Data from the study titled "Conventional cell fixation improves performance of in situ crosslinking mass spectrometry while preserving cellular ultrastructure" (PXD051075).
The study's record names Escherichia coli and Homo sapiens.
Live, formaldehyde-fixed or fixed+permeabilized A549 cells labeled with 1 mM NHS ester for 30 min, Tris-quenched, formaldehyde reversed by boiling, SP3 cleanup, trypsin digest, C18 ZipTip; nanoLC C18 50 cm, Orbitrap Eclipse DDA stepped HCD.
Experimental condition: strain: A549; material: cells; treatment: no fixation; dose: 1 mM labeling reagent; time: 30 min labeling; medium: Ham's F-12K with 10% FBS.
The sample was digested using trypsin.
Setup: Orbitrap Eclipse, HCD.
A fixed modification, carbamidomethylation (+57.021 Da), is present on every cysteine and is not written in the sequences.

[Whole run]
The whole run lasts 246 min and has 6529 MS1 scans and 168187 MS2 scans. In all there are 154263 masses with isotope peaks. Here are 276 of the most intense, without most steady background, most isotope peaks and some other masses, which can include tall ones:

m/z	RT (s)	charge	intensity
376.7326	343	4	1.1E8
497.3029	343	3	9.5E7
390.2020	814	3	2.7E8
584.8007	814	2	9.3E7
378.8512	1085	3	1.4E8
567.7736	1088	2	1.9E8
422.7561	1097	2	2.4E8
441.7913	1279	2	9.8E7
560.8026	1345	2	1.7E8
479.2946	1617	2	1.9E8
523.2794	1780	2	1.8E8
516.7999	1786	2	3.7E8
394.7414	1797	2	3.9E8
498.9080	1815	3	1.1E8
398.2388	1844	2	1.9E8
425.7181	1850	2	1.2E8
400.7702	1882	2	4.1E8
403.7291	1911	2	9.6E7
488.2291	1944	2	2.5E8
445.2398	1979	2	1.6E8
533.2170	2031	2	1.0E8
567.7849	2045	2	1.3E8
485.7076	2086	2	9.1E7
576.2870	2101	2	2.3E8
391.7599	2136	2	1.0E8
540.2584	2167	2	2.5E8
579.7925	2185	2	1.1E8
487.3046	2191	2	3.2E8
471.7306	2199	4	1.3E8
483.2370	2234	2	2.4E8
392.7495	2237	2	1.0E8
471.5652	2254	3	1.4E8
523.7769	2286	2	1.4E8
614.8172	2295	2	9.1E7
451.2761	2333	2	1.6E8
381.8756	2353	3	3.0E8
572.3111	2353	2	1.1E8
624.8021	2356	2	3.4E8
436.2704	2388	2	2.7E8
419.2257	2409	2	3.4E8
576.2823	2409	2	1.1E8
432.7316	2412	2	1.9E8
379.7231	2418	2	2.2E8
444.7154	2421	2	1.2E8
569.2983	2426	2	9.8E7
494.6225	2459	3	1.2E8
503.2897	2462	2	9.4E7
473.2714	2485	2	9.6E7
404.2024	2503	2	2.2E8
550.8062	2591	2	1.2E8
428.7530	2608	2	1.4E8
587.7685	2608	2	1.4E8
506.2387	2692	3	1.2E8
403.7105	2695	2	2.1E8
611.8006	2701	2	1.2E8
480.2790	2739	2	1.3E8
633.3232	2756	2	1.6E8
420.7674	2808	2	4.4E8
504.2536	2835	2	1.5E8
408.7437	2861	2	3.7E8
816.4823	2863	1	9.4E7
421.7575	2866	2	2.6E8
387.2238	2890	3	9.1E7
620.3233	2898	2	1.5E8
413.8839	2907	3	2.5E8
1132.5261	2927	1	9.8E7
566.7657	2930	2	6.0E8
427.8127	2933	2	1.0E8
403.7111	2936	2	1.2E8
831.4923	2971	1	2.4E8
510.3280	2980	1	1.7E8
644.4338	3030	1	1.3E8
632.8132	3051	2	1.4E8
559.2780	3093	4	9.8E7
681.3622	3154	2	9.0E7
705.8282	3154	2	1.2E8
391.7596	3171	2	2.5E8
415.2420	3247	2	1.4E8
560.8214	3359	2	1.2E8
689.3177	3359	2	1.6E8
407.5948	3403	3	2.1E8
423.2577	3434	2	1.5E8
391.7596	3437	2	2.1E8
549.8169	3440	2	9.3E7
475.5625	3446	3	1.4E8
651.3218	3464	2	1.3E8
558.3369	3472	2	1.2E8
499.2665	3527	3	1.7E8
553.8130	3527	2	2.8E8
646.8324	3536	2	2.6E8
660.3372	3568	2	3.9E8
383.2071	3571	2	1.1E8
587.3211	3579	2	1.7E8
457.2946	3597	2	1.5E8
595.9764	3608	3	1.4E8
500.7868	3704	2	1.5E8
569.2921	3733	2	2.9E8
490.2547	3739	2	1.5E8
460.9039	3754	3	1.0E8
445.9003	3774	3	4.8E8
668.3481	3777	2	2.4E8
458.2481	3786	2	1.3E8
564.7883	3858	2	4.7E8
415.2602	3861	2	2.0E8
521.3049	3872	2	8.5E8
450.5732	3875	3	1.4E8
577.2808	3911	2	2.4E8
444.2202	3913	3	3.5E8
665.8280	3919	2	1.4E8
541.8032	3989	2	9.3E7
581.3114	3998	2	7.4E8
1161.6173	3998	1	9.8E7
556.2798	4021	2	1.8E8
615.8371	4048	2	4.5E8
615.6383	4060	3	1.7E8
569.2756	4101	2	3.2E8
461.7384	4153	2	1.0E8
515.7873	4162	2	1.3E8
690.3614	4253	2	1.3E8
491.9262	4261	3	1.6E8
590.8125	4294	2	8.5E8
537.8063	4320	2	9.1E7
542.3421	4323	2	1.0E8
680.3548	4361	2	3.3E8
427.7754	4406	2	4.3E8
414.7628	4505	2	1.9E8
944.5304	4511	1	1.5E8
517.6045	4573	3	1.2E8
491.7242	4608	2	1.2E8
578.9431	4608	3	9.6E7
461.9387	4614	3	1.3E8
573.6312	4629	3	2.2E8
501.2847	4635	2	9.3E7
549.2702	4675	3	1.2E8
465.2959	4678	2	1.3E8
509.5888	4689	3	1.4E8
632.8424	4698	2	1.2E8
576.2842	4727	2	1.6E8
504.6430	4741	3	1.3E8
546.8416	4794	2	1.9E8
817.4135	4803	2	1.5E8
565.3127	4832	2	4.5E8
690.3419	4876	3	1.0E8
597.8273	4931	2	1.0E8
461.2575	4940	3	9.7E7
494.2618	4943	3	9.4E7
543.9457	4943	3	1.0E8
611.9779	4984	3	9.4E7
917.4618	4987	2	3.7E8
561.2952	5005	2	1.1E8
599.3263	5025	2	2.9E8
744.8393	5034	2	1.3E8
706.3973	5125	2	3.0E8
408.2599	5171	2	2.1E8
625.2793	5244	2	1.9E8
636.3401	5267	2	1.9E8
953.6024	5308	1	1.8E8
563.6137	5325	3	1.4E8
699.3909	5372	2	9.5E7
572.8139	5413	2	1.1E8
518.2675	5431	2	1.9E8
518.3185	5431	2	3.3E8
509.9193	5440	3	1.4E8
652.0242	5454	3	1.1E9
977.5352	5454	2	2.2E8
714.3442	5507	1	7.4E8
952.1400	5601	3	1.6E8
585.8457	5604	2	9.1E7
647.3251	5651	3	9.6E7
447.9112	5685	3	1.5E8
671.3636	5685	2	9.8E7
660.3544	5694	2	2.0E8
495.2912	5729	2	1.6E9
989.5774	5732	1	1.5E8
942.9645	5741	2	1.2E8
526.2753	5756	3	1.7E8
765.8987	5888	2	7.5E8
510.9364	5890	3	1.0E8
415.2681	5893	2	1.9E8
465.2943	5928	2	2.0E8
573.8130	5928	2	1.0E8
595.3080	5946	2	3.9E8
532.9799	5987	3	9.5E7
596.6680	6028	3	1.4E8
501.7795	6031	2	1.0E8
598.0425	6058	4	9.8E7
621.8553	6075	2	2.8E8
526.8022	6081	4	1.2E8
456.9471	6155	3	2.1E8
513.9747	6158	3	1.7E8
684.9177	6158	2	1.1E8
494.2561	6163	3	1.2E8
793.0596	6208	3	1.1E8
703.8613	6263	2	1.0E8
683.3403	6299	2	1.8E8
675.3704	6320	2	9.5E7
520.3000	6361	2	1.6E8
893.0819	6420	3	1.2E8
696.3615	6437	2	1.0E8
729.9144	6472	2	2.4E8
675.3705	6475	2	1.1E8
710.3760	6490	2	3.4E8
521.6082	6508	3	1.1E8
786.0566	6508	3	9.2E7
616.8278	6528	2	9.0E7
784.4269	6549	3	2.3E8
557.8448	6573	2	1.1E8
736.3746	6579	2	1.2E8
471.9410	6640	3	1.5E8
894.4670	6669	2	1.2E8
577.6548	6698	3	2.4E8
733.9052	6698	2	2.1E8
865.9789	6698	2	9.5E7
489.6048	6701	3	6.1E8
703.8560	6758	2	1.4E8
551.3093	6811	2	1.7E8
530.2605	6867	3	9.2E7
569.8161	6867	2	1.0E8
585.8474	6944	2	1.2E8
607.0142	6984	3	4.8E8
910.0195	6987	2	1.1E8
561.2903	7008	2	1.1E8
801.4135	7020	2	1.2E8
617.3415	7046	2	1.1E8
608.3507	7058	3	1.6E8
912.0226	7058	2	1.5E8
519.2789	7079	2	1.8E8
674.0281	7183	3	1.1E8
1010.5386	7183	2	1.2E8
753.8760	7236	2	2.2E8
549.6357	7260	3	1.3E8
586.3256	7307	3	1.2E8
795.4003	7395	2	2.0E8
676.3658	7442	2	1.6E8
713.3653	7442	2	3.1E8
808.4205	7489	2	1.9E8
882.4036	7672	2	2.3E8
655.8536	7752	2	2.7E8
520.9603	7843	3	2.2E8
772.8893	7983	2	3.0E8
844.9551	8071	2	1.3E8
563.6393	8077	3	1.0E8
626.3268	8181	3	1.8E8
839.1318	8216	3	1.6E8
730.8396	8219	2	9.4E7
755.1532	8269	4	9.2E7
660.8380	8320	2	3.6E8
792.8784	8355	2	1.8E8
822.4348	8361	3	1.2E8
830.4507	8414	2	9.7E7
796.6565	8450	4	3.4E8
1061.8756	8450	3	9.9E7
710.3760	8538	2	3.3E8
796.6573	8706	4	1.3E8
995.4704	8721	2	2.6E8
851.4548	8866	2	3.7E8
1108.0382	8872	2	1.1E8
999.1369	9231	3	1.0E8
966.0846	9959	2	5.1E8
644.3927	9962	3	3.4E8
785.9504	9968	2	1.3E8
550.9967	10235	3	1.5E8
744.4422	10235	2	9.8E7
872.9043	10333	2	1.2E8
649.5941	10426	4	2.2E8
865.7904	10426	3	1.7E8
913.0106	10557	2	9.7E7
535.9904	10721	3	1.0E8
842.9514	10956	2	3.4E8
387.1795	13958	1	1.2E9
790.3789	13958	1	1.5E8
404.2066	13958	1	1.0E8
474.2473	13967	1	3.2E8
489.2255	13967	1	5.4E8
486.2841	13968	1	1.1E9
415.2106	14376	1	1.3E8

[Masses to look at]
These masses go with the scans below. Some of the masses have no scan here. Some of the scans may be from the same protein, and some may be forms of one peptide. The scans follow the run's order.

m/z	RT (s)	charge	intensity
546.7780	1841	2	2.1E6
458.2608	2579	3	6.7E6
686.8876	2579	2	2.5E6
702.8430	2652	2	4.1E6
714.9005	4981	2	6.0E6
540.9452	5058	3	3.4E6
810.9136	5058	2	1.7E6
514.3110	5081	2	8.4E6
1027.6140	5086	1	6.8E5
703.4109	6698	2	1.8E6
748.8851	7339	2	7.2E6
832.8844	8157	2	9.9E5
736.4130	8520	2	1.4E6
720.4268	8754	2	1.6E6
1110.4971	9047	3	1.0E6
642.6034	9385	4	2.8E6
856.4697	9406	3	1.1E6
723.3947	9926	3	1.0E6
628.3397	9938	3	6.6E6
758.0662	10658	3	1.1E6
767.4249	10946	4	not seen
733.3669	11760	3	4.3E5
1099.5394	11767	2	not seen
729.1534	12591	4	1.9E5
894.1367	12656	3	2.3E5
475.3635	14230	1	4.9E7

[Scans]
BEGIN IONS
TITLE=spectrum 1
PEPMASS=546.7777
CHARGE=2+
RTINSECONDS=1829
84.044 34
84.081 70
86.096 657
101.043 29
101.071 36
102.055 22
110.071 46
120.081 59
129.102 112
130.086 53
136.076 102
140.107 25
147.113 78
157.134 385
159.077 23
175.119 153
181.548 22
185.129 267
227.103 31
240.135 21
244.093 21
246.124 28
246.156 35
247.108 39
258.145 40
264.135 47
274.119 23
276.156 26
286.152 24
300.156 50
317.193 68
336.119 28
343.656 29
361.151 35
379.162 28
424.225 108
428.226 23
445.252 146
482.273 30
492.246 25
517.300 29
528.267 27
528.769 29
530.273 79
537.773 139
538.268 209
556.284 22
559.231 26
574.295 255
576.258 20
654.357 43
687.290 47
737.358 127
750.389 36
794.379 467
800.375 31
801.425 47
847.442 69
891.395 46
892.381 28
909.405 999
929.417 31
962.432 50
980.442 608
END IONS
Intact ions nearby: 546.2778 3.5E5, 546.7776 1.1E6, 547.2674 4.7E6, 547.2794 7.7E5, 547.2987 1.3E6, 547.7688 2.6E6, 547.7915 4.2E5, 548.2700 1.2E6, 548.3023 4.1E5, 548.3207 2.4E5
Sequences that fit:
1. QYFHQLEK - 99%
Source protein: Leucine-rich PPR motif-containing protein, mitochondrial (LRPPRC, P42704)
Peak annotations:
imm. E-18 84.044
imm. K-17 84.081
imm. L/I 86.096
a1 101.071
imm. E 102.055
imm. H 110.071
imm. F 120.081
y1-18 129.102
y1-17 130.086
imm. Y 136.076
y1 147.113
y2-18 258.145
a2 264.135
b2-18 274.119
y2 276.156
b5-18(2+) 343.656
y4 517.300
parent-18(2+) 537.773
parent-17(2+) 538.268
b4-17 559.231
b4 576.258
y5 654.357
b5-17 687.290
b6-17 800.375
y6 801.425
b7-17 929.417
Likely also present: IADGYEQAAR (2+), giving y1 175.119, b2 185.129, y2 246.156, b3 300.156, y3 317.193, y4 445.252, y5 574.295, y6 737.358, y7 794.379, y8 909.405, y9 980.442

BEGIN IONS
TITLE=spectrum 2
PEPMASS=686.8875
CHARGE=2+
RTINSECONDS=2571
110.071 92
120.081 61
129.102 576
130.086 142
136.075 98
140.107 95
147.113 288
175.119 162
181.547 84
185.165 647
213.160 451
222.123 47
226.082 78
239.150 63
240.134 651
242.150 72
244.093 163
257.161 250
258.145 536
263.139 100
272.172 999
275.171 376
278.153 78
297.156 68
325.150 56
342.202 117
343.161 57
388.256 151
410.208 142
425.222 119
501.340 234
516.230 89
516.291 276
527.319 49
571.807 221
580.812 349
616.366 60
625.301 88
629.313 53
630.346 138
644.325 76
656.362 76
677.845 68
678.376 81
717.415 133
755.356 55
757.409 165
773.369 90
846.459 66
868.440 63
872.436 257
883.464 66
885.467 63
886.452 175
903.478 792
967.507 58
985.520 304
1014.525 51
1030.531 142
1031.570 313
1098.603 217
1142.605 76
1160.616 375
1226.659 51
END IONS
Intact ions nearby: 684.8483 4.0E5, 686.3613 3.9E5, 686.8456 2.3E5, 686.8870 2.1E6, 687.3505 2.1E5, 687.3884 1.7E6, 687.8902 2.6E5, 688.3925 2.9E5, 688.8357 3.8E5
Sequences that fit:
1. LVEKGETDLIQK - 99%
Source protein: Leucine-rich PPR motif-containing protein, mitochondrial (LRPPRC, P42704)
Peak annotations:
y1-18 129.102
y1-17 130.086
y1 147.113
a2 185.165
b2 213.160
internal-IQ 242.150
y2-18 257.161
y2-17 258.145
y2 275.171
b3 342.202
y3 388.256
y4 501.340
y9(2+) 516.291
b5 527.319
y10-18(2+) 571.807
y10(2+) 580.812
y5 616.366
y11(2+) 630.346
b6 656.362
parent-17(2+) 678.376
y6 717.415
b7 757.409
y7 846.459
b8 872.436
y8-18 885.467
y8-17 886.452
y8 903.478
b9-18 967.507
b9 985.520
y9 1031.570
b10 1098.603
y10-18 1142.605
y10 1160.616
b11 1226.659

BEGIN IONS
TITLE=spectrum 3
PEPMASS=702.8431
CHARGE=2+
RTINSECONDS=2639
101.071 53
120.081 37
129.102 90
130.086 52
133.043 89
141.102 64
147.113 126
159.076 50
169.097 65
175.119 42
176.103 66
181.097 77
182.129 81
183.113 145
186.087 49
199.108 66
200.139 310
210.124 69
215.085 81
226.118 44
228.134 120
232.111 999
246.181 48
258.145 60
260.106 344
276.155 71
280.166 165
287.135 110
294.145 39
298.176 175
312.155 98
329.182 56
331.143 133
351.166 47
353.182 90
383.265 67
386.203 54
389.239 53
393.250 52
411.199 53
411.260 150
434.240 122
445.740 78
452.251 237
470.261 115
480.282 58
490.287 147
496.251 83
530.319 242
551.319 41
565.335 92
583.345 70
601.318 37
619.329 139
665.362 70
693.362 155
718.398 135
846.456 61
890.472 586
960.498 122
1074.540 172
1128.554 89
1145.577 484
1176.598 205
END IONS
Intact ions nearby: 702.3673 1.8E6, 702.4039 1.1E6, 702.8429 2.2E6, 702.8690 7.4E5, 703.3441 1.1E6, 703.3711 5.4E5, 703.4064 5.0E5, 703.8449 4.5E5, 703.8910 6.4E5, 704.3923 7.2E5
Sequences that fit:
1. CVANNQVETLEK - 99%
Source protein: Leucine-rich PPR motif-containing protein, mitochondrial (LRPPRC, P42704)
Peak annotations:
imm. Q 101.071
y1-18 129.102
y1-17 130.086
a1 133.043
y1 147.113
internal-AN 186.087
a2 232.111
y2-18 258.145
b2 260.106
y2 276.155
b3 331.143
y3 389.239
y4 490.287
y5-18 601.318
y5 619.329
y6 718.398
y7 846.456
y8 960.498
y9 1074.540
y10-17 1128.554
y10 1145.577
Likely also present: QVTGQPQNASFVK (2+), giving b2 228.134, y2 246.181, b3 329.182, b4 386.203, y3 393.250, y4 480.282, y5 551.319, y6 665.362, y8 890.472, y11 1176.598

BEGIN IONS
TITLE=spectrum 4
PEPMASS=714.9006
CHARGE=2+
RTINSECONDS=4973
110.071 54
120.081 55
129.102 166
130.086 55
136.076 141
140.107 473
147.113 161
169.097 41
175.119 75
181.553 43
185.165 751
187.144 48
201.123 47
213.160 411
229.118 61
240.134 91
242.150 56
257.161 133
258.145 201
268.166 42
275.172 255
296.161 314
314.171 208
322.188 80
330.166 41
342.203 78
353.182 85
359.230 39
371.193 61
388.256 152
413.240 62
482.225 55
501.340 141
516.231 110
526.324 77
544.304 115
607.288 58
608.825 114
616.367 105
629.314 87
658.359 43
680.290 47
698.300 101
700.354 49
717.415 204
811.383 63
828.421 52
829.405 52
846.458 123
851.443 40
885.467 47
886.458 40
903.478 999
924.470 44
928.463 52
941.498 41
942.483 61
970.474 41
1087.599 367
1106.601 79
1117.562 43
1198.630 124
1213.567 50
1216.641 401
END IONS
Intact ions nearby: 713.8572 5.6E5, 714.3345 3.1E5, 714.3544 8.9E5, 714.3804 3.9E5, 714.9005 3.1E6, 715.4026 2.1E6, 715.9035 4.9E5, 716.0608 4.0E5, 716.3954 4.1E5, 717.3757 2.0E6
Against scan 2, this peptide measures about 56.03 Da heavier. Shared peaks include that scan's y1, y2, y3, y4, y5, y6, y7 and y8. Shifted by that mass, divided by the ion's charge: that scan's b8 to 928.463, y9 to 1087.599, y9(2+) to 544.304, y10 to 1216.641, y10(2+) to 608.825.
Sequences that fit:
1. LVEK(prop)GETDLIQK - 90%
Source protein: Leucine-rich PPR motif-containing protein, mitochondrial (LRPPRC, P42704)
Peak annotations:
y1-18 129.102
y1-17 130.086
y1 147.113
a2 185.165
internal-VE-28 201.123
b2 213.160
internal-VE 229.118
internal-K(prop)G 242.150
y2-18 257.161
y2-17 258.145
y2 275.172
internal-EK(prop)-18 296.161
internal-EK(prop) 314.171
internal-TDL 330.166
b3 342.203
internal-EK(prop)G-18 353.182
internal-EK(prop)G 371.193
y3 388.256
internal-VEK(prop) 413.240
y4 501.340
b4 526.324
y9(2+) 544.304
y10(2+) 608.825
y5 616.367
y11(2+) 658.359
y6 717.415
y7 846.458
y8-18 885.467
y8-17 886.458
y8 903.478
b8 928.463
y9 1087.599
y10-18 1198.630
y10 1216.641

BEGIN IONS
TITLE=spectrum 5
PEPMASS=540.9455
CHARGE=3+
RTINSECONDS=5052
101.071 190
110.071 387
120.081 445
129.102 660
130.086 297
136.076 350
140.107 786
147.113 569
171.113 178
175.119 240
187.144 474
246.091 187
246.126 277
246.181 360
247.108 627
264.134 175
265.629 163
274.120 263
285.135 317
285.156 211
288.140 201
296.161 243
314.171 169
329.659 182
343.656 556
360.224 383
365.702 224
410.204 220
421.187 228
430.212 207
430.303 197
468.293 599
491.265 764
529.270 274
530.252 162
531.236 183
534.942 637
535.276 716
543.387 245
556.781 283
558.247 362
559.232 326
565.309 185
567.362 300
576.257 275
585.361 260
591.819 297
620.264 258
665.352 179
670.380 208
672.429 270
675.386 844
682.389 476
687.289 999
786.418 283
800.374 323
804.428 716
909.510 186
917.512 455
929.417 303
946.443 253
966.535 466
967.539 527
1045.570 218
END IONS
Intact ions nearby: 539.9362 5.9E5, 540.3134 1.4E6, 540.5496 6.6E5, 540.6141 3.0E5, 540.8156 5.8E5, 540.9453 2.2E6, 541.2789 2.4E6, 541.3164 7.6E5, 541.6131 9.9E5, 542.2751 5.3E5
Relative to scan 1, this peptide measures about 528.27 Da heavier. The peaks in common include scan 1's b4 and y1. Shifted by that mass: scan 1's y2 to 804.428 (y6 here), y4 to 1045.570 (y8 here).
Sequences that fit:
1. QYFHQLEK(prop)MNVK - 90%
Source protein: Leucine-rich PPR motif-containing protein, mitochondrial (LRPPRC, P42704)
Peak annotations:
a1 101.071
imm. H 110.071
imm. F 120.081
y1-18 129.102
y1-17 130.086
imm. Y 136.076
y1 147.113
internal-MN 246.091
y2 246.181
a2 264.134
b2-18 274.120
internal-FH 285.135
internal-EK(prop)-18 296.161
internal-EK(prop) 314.171
b5-18(2+) 343.656
y3 360.224
b3-18 421.187
internal-K(prop)MN 430.212
y4 491.265
parent-18(3+) 534.942
parent-18(3+) isotope 535.276
b8-18(2+) 556.781
b4-18 558.247
b4-17 559.232
b4 576.257
y9(2+) 591.819
y10(2+) 665.352
y5 675.386
b5-17 687.289
y6-18 786.418
b6-17 800.374
y6 804.428
y7 917.512
b7-17 929.417
b7 946.443
y8 1045.570

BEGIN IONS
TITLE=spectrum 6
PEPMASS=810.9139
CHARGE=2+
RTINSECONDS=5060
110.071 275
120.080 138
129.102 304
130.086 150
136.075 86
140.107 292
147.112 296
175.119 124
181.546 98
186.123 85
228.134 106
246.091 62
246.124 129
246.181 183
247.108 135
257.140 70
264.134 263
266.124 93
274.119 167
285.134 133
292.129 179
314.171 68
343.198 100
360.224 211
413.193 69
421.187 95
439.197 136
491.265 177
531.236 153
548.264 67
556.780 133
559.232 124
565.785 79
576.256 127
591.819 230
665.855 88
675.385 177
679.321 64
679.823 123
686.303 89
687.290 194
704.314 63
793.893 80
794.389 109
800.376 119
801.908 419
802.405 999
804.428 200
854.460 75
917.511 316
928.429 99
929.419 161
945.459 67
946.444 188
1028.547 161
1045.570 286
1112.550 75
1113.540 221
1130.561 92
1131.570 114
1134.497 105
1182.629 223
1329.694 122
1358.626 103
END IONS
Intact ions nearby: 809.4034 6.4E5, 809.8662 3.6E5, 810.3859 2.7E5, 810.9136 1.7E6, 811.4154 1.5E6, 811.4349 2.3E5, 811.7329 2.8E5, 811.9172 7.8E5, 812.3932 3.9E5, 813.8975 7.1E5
Same neutral mass as scan 5, in a different charge state and at about the same time. Shared peaks include scan 5's y2, y3, y4, y5, y6, y7, y8 and y9(2+).
Sequences that fit:
1. QYFHQLEK(prop)MNVK - 90%
Source protein: Leucine-rich PPR motif-containing protein, mitochondrial (LRPPRC, P42704)
Peak annotations:
imm. H 110.071
imm. F 120.080
y1-18 129.102
y1-17 130.086
imm. Y 136.075
y1 147.112
internal-MN 246.091
y2 246.181
internal-FH-28 257.140
a2 264.134
internal-HQ 266.124
b2-18 274.119
internal-FH 285.134
b2 292.129
internal-EK(prop) 314.171
y3-17 343.198
y3 360.224
internal-FHQ 413.193
b3-18 421.187
b3 439.197
y4 491.265
a4 548.264
b8-18(2+) 556.780
b4-17 559.232
b8(2+) 565.785
b4 576.256
y9(2+) 591.819
y5 675.385
b10-18(2+) 679.321
b5-18 686.303
b5-17 687.290
b5 704.314
b6-17 800.376
parent-18(2+) 801.908
parent-17(2+) 802.405
y6 804.428
y7 917.511
b7-18 928.429
b7-17 929.419
b7 946.444
y8-17 1028.547
y8 1045.570
b8-18 1112.550
b8-17 1113.540
b8 1130.561
b8 isotope 1131.570
y9 1182.629
y10 1329.694
b10-17 1358.626

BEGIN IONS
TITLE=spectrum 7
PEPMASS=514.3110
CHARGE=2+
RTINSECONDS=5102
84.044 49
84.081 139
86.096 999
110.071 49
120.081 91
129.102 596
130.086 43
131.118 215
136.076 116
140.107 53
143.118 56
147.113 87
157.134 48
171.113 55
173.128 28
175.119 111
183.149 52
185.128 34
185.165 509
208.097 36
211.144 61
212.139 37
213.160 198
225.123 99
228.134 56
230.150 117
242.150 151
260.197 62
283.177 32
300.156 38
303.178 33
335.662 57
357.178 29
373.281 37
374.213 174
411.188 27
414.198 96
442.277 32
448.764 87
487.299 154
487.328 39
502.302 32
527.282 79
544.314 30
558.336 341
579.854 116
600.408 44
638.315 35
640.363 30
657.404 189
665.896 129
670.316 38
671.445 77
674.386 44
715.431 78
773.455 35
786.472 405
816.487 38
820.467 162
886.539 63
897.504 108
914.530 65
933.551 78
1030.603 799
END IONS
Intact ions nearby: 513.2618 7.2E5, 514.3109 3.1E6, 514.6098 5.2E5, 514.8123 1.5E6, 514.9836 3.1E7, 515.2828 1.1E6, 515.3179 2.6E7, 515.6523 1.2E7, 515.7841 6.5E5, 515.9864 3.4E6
Sequences that fit:
1. LQDAINILK - 99%
Source protein: Leucine-rich PPR motif-containing protein, mitochondrial (LRPPRC, P42704)
Peak annotations:
imm. Q-17 84.044
imm. K-17 84.081
imm. L/I 86.096
y1-18 129.102
y1-17 130.086
y1 147.113
b2-17 225.123
b2 242.150
y2 260.197
internal-DAI 300.156
b3 357.178
y3 373.281
b4-17 411.188
internal-DAIN 414.198
y8-18(2+) 448.764
y4 487.328
y5 600.408
b6-17 638.315
y6 671.445
y7 786.472
y8-17 897.504
y8 914.530

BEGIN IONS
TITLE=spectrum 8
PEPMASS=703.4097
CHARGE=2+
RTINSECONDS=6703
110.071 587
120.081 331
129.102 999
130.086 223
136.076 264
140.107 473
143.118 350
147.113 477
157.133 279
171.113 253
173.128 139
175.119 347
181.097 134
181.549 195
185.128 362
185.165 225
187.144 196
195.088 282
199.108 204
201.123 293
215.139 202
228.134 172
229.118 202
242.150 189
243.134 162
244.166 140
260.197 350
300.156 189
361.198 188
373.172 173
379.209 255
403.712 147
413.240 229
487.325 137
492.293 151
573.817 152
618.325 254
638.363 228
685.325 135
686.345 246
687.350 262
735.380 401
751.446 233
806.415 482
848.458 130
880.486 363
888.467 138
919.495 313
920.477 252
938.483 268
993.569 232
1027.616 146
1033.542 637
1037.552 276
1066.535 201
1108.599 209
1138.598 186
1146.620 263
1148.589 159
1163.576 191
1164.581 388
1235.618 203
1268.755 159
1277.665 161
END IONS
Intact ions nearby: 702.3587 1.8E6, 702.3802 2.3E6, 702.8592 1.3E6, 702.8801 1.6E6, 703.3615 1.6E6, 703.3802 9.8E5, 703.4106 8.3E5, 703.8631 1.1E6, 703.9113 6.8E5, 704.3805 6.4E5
Against scan 7, the neutral mass is about 378.20 Da heavier. Recurring here: scan 7's y1, y2 and y4. Moved by the same mass: scan 7's b3 to 735.380 (b6 here).
Sequences that fit:
1. HGK(prop)LQDAINILK - 90%
Source protein: Leucine-rich PPR motif-containing protein, mitochondrial (LRPPRC, P42704)
Peak annotations:
imm. H 110.071
y1-18 129.102
y1-17 130.086
y1 147.113
b2 195.088
y2 260.197
internal-DAI 300.156
b3-18 361.198
b3 379.209
b7(2+) 403.712
y4 487.325
b4 492.293
b10(2+) 573.817
b6 735.380
b7 806.415
b8 919.495
y9 1027.616
b9 1033.542
b10 1146.620
y11 1268.755

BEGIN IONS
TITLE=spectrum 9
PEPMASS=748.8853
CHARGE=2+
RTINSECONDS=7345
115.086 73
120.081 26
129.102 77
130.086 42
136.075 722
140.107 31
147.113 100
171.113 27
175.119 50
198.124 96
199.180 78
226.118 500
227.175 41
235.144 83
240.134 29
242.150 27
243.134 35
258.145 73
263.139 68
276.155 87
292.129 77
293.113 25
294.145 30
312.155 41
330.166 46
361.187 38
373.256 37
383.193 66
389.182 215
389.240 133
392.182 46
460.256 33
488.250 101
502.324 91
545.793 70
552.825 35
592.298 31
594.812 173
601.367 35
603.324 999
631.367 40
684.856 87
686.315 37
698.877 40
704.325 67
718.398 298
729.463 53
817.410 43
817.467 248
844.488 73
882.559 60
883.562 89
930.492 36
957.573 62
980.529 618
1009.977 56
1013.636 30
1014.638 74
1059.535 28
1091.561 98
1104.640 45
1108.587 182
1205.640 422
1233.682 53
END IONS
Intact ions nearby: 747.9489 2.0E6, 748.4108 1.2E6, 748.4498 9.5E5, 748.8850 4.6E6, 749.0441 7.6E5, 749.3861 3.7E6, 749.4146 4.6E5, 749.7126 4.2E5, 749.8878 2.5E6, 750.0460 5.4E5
Sequences that fit:
1. AGYPQYVSEILEK - 99%
Source protein: Leucine-rich PPR motif-containing protein, mitochondrial (LRPPRC, P42704)
Peak annotations:
y1-18 129.102
y1-17 130.086
imm. Y 136.075
y1 147.113
internal-PQ-28 198.124
internal-IL-28 199.180
internal-PQ 226.118
internal-IL 227.175
internal-EI 243.134
y2-18 258.145
y2 276.155
b3 292.129
internal-SEI-18 312.155
internal-SEI 330.166
a4 361.187
b4 389.182
y3 389.240
internal-PQYV 488.250
y4 502.324
y9-18(2+) 545.793
y10-17(2+) 594.812
y10(2+) 603.324
y5 631.367
y11(2+) 684.856
internal-PQYVSE 704.325
y6 718.398
y7 817.467
y8 980.529
y9-17 1091.561
y9 1108.587
y10 1205.640
Likely also present: VYEFLDKLDVVR (2+), giving y1 175.119, b2 263.139, y3 373.256, b3 392.182, y5 601.367, y6 729.463, y7 844.488, y8 957.573, y9 1104.640, y10 1233.682

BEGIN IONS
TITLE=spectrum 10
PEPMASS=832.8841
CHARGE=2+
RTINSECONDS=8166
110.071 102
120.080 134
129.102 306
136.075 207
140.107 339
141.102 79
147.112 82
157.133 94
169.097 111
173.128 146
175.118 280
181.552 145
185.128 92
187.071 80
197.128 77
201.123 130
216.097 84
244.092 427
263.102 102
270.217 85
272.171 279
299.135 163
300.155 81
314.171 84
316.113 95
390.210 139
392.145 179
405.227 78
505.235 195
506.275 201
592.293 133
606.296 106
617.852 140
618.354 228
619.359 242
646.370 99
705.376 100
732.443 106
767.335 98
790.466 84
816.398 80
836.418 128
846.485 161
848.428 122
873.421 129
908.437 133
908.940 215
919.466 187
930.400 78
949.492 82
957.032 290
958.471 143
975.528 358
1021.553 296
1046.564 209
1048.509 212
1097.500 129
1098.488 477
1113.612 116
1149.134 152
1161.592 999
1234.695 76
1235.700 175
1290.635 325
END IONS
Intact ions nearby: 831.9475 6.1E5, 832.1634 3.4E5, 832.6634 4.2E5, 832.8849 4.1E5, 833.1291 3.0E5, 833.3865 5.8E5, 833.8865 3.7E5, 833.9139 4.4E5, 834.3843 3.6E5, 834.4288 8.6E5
Sequences that fit:
1. AGDMEN(deam)AENILTVMR - 99%
Source protein: Leucine-rich PPR motif-containing protein, mitochondrial (LRPPRC, P42704)
Peak annotations:
y1 175.118
a3 216.097
b3 244.092
internal-EN(deam)A 316.113
y3 405.227
y4 506.275
y5 619.359
y6 732.443
y7 846.485
y8 975.528
y9 1046.564
y10 1161.592
y11 1290.635

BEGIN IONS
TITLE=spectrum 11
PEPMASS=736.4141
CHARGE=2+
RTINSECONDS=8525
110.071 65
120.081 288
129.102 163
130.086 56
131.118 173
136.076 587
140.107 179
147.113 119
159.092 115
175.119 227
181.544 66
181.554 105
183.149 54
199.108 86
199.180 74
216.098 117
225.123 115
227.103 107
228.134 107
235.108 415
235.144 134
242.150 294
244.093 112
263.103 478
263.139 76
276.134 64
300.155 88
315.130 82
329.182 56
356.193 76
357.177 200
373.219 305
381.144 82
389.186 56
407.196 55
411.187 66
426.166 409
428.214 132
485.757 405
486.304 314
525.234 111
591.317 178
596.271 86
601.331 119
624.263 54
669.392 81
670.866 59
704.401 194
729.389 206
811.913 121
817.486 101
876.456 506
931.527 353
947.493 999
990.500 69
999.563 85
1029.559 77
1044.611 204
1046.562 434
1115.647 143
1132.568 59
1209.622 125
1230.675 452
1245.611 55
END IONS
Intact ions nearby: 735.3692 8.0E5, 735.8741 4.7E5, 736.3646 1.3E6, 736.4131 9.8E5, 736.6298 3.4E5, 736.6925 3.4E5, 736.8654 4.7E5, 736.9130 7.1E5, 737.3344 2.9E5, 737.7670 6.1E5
Compared with scan 7, this peptide measures about 444.21 Da heavier. Shared peaks include that scan's b2, b3 and y1. Moved by the same mass: scan 7's y2 to 704.401 (y5 here), y3 to 817.486 (y6 here), y4 to 931.527 (y7 here), y5 to 1044.611 (y8 here), y6 to 1115.647 (y9 here).
Sequences that fit:
1. LQDAINILK(prop)EMK - 90%
Source protein: Leucine-rich PPR motif-containing protein, mitochondrial (LRPPRC, P42704)
Peak annotations:
y1-18 129.102
y1-17 130.086
y1 147.113
b2-17 225.123
b2 242.150
internal-DAI 300.155
internal-QDA 315.130
a3 329.182
b3 357.177
y3-18 389.186
y3 407.196
b4-17 411.187
b4 428.214
y4 591.317
y11-18(2+) 670.866
y5 704.401
y6 817.486
y7 931.527
y8 1044.611
y9 1115.647
y10 1230.675

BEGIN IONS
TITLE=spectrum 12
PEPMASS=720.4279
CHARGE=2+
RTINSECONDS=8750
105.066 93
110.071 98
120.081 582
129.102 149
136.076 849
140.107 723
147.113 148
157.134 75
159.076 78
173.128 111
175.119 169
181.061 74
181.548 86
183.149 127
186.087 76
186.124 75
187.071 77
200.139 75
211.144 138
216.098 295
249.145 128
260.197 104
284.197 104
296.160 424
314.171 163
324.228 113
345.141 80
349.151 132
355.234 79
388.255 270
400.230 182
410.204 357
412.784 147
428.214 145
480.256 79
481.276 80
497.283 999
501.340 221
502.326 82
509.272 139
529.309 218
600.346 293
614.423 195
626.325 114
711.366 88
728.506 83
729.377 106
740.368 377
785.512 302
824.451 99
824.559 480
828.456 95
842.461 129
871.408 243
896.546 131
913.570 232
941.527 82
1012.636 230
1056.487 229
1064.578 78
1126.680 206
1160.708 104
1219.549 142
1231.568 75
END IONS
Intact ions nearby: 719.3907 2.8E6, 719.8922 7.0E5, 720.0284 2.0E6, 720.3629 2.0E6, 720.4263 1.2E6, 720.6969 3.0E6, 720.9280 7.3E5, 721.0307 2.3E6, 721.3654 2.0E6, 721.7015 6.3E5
Sequences that fit:
1. EK(prop)NVQGIIEILK - 90%
Source protein: Leucine-rich PPR motif-containing protein, mitochondrial (LRPPRC, P42704)
Peak annotations:
y1-18 129.102
y1 147.113
y2 260.197
internal-GII 284.197
b2-18 296.160
b2 314.171
b3-18 410.204
b3 428.214
y4 502.326
b4-18 509.272
y7 785.512
y8-17 896.546
y8 913.570
y9 1012.636
y10 1126.680

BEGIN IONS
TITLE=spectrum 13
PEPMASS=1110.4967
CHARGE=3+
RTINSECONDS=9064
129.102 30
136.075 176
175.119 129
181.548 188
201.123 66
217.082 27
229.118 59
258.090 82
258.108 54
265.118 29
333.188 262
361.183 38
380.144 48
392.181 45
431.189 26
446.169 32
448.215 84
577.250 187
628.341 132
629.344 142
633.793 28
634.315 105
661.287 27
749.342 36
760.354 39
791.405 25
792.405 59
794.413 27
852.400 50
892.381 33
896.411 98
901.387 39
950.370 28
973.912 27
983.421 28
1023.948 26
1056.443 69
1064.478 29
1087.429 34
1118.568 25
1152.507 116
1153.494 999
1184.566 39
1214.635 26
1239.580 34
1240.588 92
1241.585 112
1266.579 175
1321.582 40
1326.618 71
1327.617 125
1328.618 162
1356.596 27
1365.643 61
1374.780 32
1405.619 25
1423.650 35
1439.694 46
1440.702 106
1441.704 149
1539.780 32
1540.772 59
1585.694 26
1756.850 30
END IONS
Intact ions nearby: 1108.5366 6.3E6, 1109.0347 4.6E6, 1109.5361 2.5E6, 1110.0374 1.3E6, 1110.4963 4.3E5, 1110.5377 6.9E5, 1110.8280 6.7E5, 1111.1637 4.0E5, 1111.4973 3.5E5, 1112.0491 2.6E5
Sequences that fit:
1. GMQELGVHPDQETYTDYVIPCFDSVN(deam)SAR - 99%
Source protein: Leucine-rich PPR motif-containing protein, mitochondrial (LRPPRC, P42704)
Peak annotations:
imm. Y 136.075
y1 175.119
internal-TD 217.082
internal-PC 258.090
internal-QE 258.108
internal-TY 265.118
y3 333.188
internal-YTD 380.144
y4-17 431.189
b4 446.169
y4 448.215
y10(2+) 577.250
y11(2+) 633.793
y6 634.315
y7 749.342
b8 852.400
b16-18(2+) 892.381
y8 896.411
b16(2+) 901.387
b17-18(2+) 973.912
b18-17(2+) 1023.948
y9 1056.443
b10 1064.478
y10 1153.494
y11 1266.579
b12 1321.582
y12 1365.643
b14 1585.694

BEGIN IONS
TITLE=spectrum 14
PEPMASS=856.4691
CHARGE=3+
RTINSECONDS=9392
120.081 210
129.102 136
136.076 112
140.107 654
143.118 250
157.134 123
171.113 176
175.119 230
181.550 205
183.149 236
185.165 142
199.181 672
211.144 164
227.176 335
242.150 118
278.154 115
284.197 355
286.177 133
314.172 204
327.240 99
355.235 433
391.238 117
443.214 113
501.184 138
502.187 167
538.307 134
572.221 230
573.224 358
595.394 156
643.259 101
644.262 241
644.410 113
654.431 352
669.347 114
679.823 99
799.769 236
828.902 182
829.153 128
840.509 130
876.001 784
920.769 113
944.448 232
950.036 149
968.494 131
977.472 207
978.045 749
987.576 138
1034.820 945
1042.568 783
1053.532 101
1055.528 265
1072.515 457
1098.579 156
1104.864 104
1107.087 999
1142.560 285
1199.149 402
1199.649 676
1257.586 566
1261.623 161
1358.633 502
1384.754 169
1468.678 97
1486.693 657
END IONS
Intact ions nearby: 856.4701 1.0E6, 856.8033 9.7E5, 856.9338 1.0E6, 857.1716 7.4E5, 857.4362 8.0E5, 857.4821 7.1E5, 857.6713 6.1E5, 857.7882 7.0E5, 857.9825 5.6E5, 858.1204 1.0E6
Sequences that fit:
1. AVK(prop)EEGFPIRPHYFWPLLVGR - 90%
Source protein: Leucine-rich PPR motif-containing protein, mitochondrial (LRPPRC, P42704)
Peak annotations:
imm. F 120.081
imm. Y 136.076
a2 143.118
b2 171.113
y1 175.119
a3 327.240
b3 355.235
internal-K(prop)EE 443.214
y6 654.431
y19(3+) 799.769
y7 840.509
y14(2+) 876.001
y16(2+) 978.045
y8 987.576
y17(2+) 1042.568
y18-17(2+) 1098.579
y18(2+) 1107.087
y19(2+) 1199.149
y19(2+) isotope 1199.649
y11 1384.754

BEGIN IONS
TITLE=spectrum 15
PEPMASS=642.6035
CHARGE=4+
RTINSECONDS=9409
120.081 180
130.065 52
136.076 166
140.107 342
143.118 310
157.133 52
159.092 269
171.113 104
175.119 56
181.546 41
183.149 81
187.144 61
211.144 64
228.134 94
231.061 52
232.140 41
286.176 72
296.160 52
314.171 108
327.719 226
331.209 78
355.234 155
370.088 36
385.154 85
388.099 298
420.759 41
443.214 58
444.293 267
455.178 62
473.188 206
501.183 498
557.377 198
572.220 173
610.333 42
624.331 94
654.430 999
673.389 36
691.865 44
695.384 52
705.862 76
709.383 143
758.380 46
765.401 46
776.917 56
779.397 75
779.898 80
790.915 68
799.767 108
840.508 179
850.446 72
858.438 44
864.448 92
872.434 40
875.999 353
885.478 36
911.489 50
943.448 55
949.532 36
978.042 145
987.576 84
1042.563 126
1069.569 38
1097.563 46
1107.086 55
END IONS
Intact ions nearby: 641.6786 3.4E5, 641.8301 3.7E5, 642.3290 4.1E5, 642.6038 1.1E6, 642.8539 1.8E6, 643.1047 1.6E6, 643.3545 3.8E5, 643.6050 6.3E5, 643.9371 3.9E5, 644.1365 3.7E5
The same neutral mass as scan 14, at another charge and at about the same time. The peaks in common include that scan's y6, y7, y8, y14(2+), y16(2+), y17(2+), y18(2+) and y19(3+).
Sequences that fit:
1. AVK(prop)EEGFPIRPHYFWPLLVGR - 90%
Source protein: Leucine-rich PPR motif-containing protein, mitochondrial (LRPPRC, P42704)
Peak annotations:
imm. F 120.081
imm. Y 136.076
a2 143.118
imm. W 159.092
b2 171.113
y1 175.119
internal-PI-28 183.149
internal-PI 211.144
y2 232.140
internal-K(prop)E-28 286.176
internal-K(prop)E-18 296.160
internal-K(prop)E 314.171
y6(2+) 327.719
y3 331.209
b3 355.234
y7(2+) 420.759
internal-K(prop)EE 443.214
y4 444.293
y5 557.377
y6 654.430
y17(3+) 695.384
b12(2+) 709.383
b13(2+) 790.915
y19(3+) 799.767
y7 840.508
b14(2+) 864.448
y14(2+) 875.999
y15(2+) 949.532
y16(2+) 978.042
y8 987.576
y17(2+) 1042.563
y18(2+) 1107.086

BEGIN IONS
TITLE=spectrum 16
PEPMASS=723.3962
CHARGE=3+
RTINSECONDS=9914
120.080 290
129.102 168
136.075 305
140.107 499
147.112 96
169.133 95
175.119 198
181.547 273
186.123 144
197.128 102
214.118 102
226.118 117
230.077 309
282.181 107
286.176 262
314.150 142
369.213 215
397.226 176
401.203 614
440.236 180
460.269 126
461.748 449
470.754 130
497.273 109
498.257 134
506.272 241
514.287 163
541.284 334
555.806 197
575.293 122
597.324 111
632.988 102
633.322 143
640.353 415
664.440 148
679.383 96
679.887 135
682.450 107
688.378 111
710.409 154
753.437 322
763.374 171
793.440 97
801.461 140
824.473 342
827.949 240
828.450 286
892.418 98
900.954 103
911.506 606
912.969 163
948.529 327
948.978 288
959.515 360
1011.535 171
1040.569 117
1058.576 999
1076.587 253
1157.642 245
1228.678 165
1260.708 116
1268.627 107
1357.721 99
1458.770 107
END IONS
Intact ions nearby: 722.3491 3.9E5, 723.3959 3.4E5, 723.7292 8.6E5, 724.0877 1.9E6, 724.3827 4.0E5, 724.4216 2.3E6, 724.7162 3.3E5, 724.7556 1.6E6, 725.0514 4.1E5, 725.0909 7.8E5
Sequences that fit:
1. TK(prop)DLPVTEAVFSALVTGHAR - 80%
Source protein: Leucine-rich PPR motif-containing protein, mitochondrial (LRPPRC, P42704), if the peptide is right
Peak annotations:
imm. F 120.080
internal-PV-28 169.133
y1 175.119
internal-PV 197.128
b2 286.176
b7-18(2+) 397.226
b3 401.203
y4 440.236
b8-18(2+) 461.748
b8(2+) 470.754
internal-PVTEA 498.257
b9(2+) 506.272
b4 514.287
y5 541.284
b10(2+) 555.806
internal-PVTEAV 597.324
y6 640.353
b6 710.409
y7 753.437
b7-18 793.440
y8 824.473
y16(2+) 827.949
y16(2+) isotope 828.450
y9 911.506
b9 1011.535
y10-18 1040.569
y10 1058.576
y11 1157.642
y12 1228.678
y13 1357.721
y14 1458.770

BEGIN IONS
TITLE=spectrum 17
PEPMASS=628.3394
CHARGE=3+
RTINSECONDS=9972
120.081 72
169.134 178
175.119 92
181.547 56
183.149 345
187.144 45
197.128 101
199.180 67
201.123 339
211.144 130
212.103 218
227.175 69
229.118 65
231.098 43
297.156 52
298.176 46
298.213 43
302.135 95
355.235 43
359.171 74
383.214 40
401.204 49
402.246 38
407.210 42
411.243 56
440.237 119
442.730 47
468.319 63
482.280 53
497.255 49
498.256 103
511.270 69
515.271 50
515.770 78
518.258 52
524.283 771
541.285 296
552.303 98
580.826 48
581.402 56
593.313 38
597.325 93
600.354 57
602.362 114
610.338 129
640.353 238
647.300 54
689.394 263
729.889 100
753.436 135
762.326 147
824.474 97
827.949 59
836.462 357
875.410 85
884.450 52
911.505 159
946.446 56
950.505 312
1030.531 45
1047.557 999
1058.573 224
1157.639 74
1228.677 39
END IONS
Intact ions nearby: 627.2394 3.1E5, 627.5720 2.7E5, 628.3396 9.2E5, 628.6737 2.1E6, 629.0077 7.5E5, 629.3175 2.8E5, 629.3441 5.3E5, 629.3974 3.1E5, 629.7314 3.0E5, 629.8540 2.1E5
Sequences that fit:
1. DLPVTEAVFSALVTGHAR - 99%
Source protein: Leucine-rich PPR motif-containing protein, mitochondrial (LRPPRC, P42704)
Peak annotations:
imm. F 120.081
y1 175.119
a2 201.123
b2 229.118
a3 298.176
internal-TEA 302.135
y3 383.214
internal-VTEA 401.204
y4 440.237
internal-PVTEA 498.256
y5 541.285
y16(3+) 552.303
internal-PVTEAV 597.325
y6 640.353
y14(2+) 729.889
y7 753.436
y8 824.474
y16(2+) 827.949
y9 911.505
y10 1058.573
y11 1157.639
y12 1228.677

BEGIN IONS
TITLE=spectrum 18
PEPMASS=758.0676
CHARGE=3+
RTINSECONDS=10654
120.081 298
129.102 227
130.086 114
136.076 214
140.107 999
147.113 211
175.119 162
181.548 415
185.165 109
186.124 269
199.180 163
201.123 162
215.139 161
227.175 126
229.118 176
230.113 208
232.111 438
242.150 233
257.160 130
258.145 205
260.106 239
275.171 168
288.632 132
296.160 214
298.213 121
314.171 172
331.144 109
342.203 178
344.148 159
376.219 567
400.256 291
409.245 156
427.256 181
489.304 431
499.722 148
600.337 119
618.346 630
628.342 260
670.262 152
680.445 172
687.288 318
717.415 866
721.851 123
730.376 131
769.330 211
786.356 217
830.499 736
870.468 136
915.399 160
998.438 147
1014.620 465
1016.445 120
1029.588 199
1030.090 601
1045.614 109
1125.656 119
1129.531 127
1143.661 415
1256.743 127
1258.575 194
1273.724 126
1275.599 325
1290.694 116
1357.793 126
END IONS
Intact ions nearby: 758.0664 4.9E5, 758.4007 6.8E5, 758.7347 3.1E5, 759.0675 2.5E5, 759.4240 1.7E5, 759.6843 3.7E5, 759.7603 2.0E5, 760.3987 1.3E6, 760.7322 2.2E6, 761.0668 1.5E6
Against scan 3, the neutral mass is about 867.51 Da heavier. The peaks in common include that scan's b2, b3 and y1. Shifted by that mass: scan 3's y2 to 1143.661 (y9 here), y3 to 1256.743 (y10 here), y4 to 1357.793 (y11 here).
Sequences that fit:
1. CVANNQVETLEK(prop)LVELTQK - 90%
Source protein: Leucine-rich PPR motif-containing protein, mitochondrial (LRPPRC, P42704)
Peak annotations:
y1-18 129.102
y1-17 130.086
y1 147.113
internal-VE-28 201.123
internal-TL 215.139
internal-VE 229.118
internal-TQ 230.113
a2 232.111
y2-18 257.160
y2-17 258.145
b2 260.106
y2 275.171
internal-EK(prop)-18 296.160
internal-K(prop)L 298.213
internal-EK(prop) 314.171
b3 331.144
internal-LVE 342.203
y3 376.219
internal-LEK(prop)-18 409.245
internal-LEK(prop) 427.256
y4 489.304
y5-18 600.337
y5 618.346
b6-17 670.262
b6 687.288
y6 717.415
b12(2+) 721.851
b7-17 769.330
b7 786.356
y7 830.499
b8 915.399
b9-18 998.438
y8 1014.620
b9 1016.445
y9-18 1125.656
b10 1129.531
y9 1143.661
y10 1256.743
b11 1258.575
y11 1357.793

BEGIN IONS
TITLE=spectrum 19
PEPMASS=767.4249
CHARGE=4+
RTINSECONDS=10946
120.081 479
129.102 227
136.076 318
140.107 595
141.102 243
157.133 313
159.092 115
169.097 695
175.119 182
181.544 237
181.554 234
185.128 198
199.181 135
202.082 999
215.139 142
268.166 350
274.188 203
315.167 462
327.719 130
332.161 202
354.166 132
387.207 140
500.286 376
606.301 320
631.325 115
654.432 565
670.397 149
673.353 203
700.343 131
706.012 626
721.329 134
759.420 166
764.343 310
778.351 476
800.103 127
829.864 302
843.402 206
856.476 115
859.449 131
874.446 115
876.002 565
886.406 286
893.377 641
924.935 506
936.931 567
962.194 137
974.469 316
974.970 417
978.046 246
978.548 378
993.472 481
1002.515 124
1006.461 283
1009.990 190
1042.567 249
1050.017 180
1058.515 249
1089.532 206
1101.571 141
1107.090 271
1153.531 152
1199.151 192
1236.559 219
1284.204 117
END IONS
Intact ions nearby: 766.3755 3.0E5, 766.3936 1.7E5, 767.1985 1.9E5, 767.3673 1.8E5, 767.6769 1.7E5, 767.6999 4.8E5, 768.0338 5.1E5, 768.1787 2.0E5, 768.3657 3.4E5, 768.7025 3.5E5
Sequences that fit:
1. ALMK(prop)AVK(prop)EEGFPIRPHYFWPLLVGR - 40%
Source protein: Leucine-rich PPR motif-containing protein, mitochondrial (LRPPRC, P42704), if the peptide is right
Peak annotations:
imm. F 120.081
imm. Y 136.076
a2 157.133
imm. W 159.092
y1 175.119
b2 185.128
y6(2+) 327.719
internal-MK(prop)A 387.207
b4 500.286
y6 654.432
b6 670.397
y21(3+) 856.476
y14(2+) 876.002
y16(2+) 978.046
y16(2+) isotope 978.548
y17(2+) 1042.567
y18(2+) 1107.090
y19(2+) 1199.151
y21(2+) 1284.204

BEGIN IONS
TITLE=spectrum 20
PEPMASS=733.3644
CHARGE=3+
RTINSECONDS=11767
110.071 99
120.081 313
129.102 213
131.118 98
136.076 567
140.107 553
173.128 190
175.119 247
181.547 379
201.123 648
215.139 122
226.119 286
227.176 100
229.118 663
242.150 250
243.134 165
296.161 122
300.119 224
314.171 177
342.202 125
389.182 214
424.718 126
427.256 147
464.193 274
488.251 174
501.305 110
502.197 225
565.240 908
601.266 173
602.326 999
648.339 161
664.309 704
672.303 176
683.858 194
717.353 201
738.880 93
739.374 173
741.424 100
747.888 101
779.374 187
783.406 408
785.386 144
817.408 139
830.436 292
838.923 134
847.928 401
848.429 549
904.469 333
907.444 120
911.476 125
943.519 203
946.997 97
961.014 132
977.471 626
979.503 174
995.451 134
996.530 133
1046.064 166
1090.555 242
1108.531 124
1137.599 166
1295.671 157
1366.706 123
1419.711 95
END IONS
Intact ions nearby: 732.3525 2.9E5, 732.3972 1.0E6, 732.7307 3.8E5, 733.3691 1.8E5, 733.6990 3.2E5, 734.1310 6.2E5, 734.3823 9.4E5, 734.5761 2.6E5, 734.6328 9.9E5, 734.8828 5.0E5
Against scan 9, the neutral mass is about 701.32 Da heavier. The peaks in common include that scan's b4. Moved by the same mass: that scan's y1 to 848.429 (y6 here), y2 to 977.471 (y7 here), y3 to 1090.555 (y8 here), y6 to 1419.711 (y11 here).
Sequences that fit:
1. AGYPQYVSEILEK(prop)VTCER - 90%
Source protein: Leucine-rich PPR motif-containing protein, mitochondrial (LRPPRC, P42704)
Peak annotations:
imm. Y 136.076
y1 175.119
b4 389.182
y6(2+) 424.718
internal-LEK(prop) 427.256
y3 464.193
internal-PQYV 488.251
y4 565.240
y9(2+) 602.326
y5 664.309
b7 779.374
y6 848.429
y7 977.471
b9 995.451
y8 1090.555
b10 1108.531
y11 1419.711

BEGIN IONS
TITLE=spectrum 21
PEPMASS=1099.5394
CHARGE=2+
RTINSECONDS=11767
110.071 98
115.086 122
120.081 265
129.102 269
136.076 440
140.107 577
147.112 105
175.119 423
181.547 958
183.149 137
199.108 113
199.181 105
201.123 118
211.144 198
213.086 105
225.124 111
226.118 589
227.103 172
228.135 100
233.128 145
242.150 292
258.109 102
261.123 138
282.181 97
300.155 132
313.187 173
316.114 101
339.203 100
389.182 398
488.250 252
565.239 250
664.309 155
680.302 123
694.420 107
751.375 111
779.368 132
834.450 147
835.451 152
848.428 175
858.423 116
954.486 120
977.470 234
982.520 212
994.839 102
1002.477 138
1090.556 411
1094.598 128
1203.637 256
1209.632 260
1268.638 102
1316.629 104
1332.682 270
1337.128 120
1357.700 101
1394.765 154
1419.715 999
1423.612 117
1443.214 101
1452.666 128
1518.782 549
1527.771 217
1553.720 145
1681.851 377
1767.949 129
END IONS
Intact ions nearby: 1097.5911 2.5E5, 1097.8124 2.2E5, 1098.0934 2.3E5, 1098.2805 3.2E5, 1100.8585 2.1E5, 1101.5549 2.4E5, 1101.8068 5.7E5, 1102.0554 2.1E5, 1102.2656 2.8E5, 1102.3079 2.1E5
Same neutral mass as scan 20, at another charge and at about the same time. The peaks in common include scan 20's b7, y1, y4, y5, y6, y7, y8 and y11.
Sequences that fit:
1. AGYPQYVSEILEK(prop)VTCER - 90%
Source protein: Leucine-rich PPR motif-containing protein, mitochondrial (LRPPRC, P42704)
Peak annotations:
imm. Y 136.076
y1 175.119
b4 389.182
internal-PQYV 488.250
y4 565.239
y5 664.309
b6 680.302
y12-17(2+) 751.375
b7 779.368
y6 848.428
y7 977.470
y8 1090.556
y9 1203.637
y10 1332.682
y11 1419.715
y12 1518.782
y13 1681.851

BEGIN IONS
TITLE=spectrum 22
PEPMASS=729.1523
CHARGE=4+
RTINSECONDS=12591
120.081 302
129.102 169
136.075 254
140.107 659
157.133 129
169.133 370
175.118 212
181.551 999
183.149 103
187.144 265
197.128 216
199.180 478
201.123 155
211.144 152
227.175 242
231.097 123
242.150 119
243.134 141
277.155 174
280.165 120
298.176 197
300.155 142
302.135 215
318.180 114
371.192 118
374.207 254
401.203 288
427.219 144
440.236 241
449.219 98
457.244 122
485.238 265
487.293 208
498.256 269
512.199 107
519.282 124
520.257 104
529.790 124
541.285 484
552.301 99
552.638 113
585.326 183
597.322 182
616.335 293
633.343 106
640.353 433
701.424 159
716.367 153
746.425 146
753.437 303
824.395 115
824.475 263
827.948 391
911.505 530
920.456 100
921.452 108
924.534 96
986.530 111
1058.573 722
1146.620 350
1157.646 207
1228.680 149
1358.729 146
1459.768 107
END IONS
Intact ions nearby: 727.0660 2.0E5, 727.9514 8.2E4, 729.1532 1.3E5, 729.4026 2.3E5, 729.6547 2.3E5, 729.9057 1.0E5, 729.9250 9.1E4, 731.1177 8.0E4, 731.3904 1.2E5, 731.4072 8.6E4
Relative to scan 17, the neutral mass is about 1030.58 Da heavier. Recurring here: scan 17's y7, y8, y9, y10, y11, y12, y16(2+) and y16(3+).
Sequences that fit:
1. ILGFMK(prop)TK(prop)DLPVTEAVFSALVTGHAR - 50%
Source protein: Leucine-rich PPR motif-containing protein, mitochondrial (LRPPRC, P42704), if the peptide is right
Peak annotations:
imm. F 120.081
y1 175.118
a2 199.180
b2 227.175
internal-PVT-18 280.165
internal-PVT 298.176
internal-EAV 300.155
internal-TEA 302.135
internal-LGF 318.180
internal-TK(prop)D 401.203
internal-PVTE 427.219
y4 440.236
internal-LGFM 449.219
internal-PVTEA 498.256
internal-GFMK(prop) 520.257
y10(2+) 529.790
y5 541.285
y16(3+) 552.301
y16(3+) isotope 552.638
internal-K(prop)TK(prop)D 585.326
internal-PVTEAV 597.322
y6 640.353
b6 746.425
y7 753.437
y8 824.475
y16(2+) 827.948
y9 911.505
y10 1058.573
b9 1146.620
y11 1157.646
y12 1228.680

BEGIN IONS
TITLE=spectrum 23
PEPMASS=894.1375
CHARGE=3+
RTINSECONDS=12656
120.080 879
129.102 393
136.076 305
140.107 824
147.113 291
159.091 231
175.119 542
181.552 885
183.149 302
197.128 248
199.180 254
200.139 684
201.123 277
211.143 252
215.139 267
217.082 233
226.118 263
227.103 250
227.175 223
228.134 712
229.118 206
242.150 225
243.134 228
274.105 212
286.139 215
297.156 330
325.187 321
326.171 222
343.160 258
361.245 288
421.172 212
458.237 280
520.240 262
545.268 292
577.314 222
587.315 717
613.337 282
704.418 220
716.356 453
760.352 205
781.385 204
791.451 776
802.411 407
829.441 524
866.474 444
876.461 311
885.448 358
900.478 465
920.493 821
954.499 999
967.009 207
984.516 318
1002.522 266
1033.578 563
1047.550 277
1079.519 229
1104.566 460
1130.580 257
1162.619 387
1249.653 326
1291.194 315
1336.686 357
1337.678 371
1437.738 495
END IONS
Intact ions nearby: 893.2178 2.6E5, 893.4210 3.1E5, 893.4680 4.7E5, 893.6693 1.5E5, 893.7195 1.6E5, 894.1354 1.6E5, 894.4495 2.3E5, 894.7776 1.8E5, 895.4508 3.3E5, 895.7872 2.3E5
Sequences that fit:
1. NLDFQK(prop)TVQLTSSELESTLETLK - 90%
Source protein: Leucine-rich PPR motif-containing protein, mitochondrial (LRPPRC, P42704)
Peak annotations:
imm. F 120.080
y1-18 129.102
y1 147.113
a2 200.139
b2 228.134
b3 343.160
y3 361.245
b10-18(2+) 613.337
y6 704.418
y7 791.451
b6 802.411
b7-18 885.448
y8 920.493
b8-18 984.516
b8 1002.522
y9 1033.578
b9 1130.580
y10 1162.619
y11 1249.653
y12 1336.686
y12 isotope 1337.678
y13 1437.738

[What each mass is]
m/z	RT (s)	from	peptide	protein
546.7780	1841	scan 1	QYFHQLEK	LRPPRC
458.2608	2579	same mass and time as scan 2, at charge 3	LVEKGETDLIQK	LRPPRC
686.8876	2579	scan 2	LVEKGETDLIQK	LRPPRC
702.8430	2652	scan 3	CVANNQVETLEK	LRPPRC
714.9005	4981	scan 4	LVEK(prop)GETDLIQK	LRPPRC
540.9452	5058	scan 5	QYFHQLEK(prop)MNVK	LRPPRC
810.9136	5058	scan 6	QYFHQLEK(prop)MNVK	LRPPRC
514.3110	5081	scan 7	LQDAINILK	LRPPRC
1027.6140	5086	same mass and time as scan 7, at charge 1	LQDAINILK	LRPPRC
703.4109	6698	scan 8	HGK(prop)LQDAINILK	LRPPRC
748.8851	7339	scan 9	AGYPQYVSEILEK	LRPPRC
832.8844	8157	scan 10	AGDMEN(deam)AENILTVMR	LRPPRC
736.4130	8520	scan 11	LQDAINILK(prop)EMK	LRPPRC
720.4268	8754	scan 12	EK(prop)NVQGIIEILK	LRPPRC
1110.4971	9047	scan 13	GMQELGVHPDQETYTDYVIPCFDSVN(deam)SAR	LRPPRC
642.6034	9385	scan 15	AVK(prop)EEGFPIRPHYFWPLLVGR	LRPPRC
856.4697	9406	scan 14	AVK(prop)EEGFPIRPHYFWPLLVGR	LRPPRC
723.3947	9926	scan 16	TK(prop)DLPVTEAVFSALVTGHAR (uncertain)	LRPPRC, if the peptide is right
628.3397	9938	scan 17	DLPVTEAVFSALVTGHAR	LRPPRC
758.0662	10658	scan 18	CVANNQVETLEK(prop)LVELTQK	LRPPRC
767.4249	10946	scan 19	ALMK(prop)AVK(prop)EEGFPIRPHYFWPLLVGR (only a guess)	LRPPRC, if the peptide is right
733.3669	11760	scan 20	AGYPQYVSEILEK(prop)VTCER	LRPPRC
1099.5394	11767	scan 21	AGYPQYVSEILEK(prop)VTCER	LRPPRC
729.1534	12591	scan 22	ILGFMK(prop)TK(prop)DLPVTEAVFSALVTGHAR (uncertain)	LRPPRC, if the peptide is right
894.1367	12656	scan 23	NLDFQK(prop)TVQLTSSELESTLETLK	LRPPRC
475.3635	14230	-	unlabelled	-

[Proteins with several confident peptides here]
- Scans 1, 2, 3, 4, 5, 6, 7, 8, 9, 10, 11, 12, 13, 14, 15, 17, 18, 20, 21 and 23: 16 peptides of Leucine-rich PPR motif-containing protein, mitochondrial (LRPPRC, P42704). These scans cover residues 227-259, 315-332, 429-449, 452-492, 606-617, 650-672, 761-775, 865-876 and 930-948 of its 1394 residues. Scans 16, 19 and 22 may belong here too.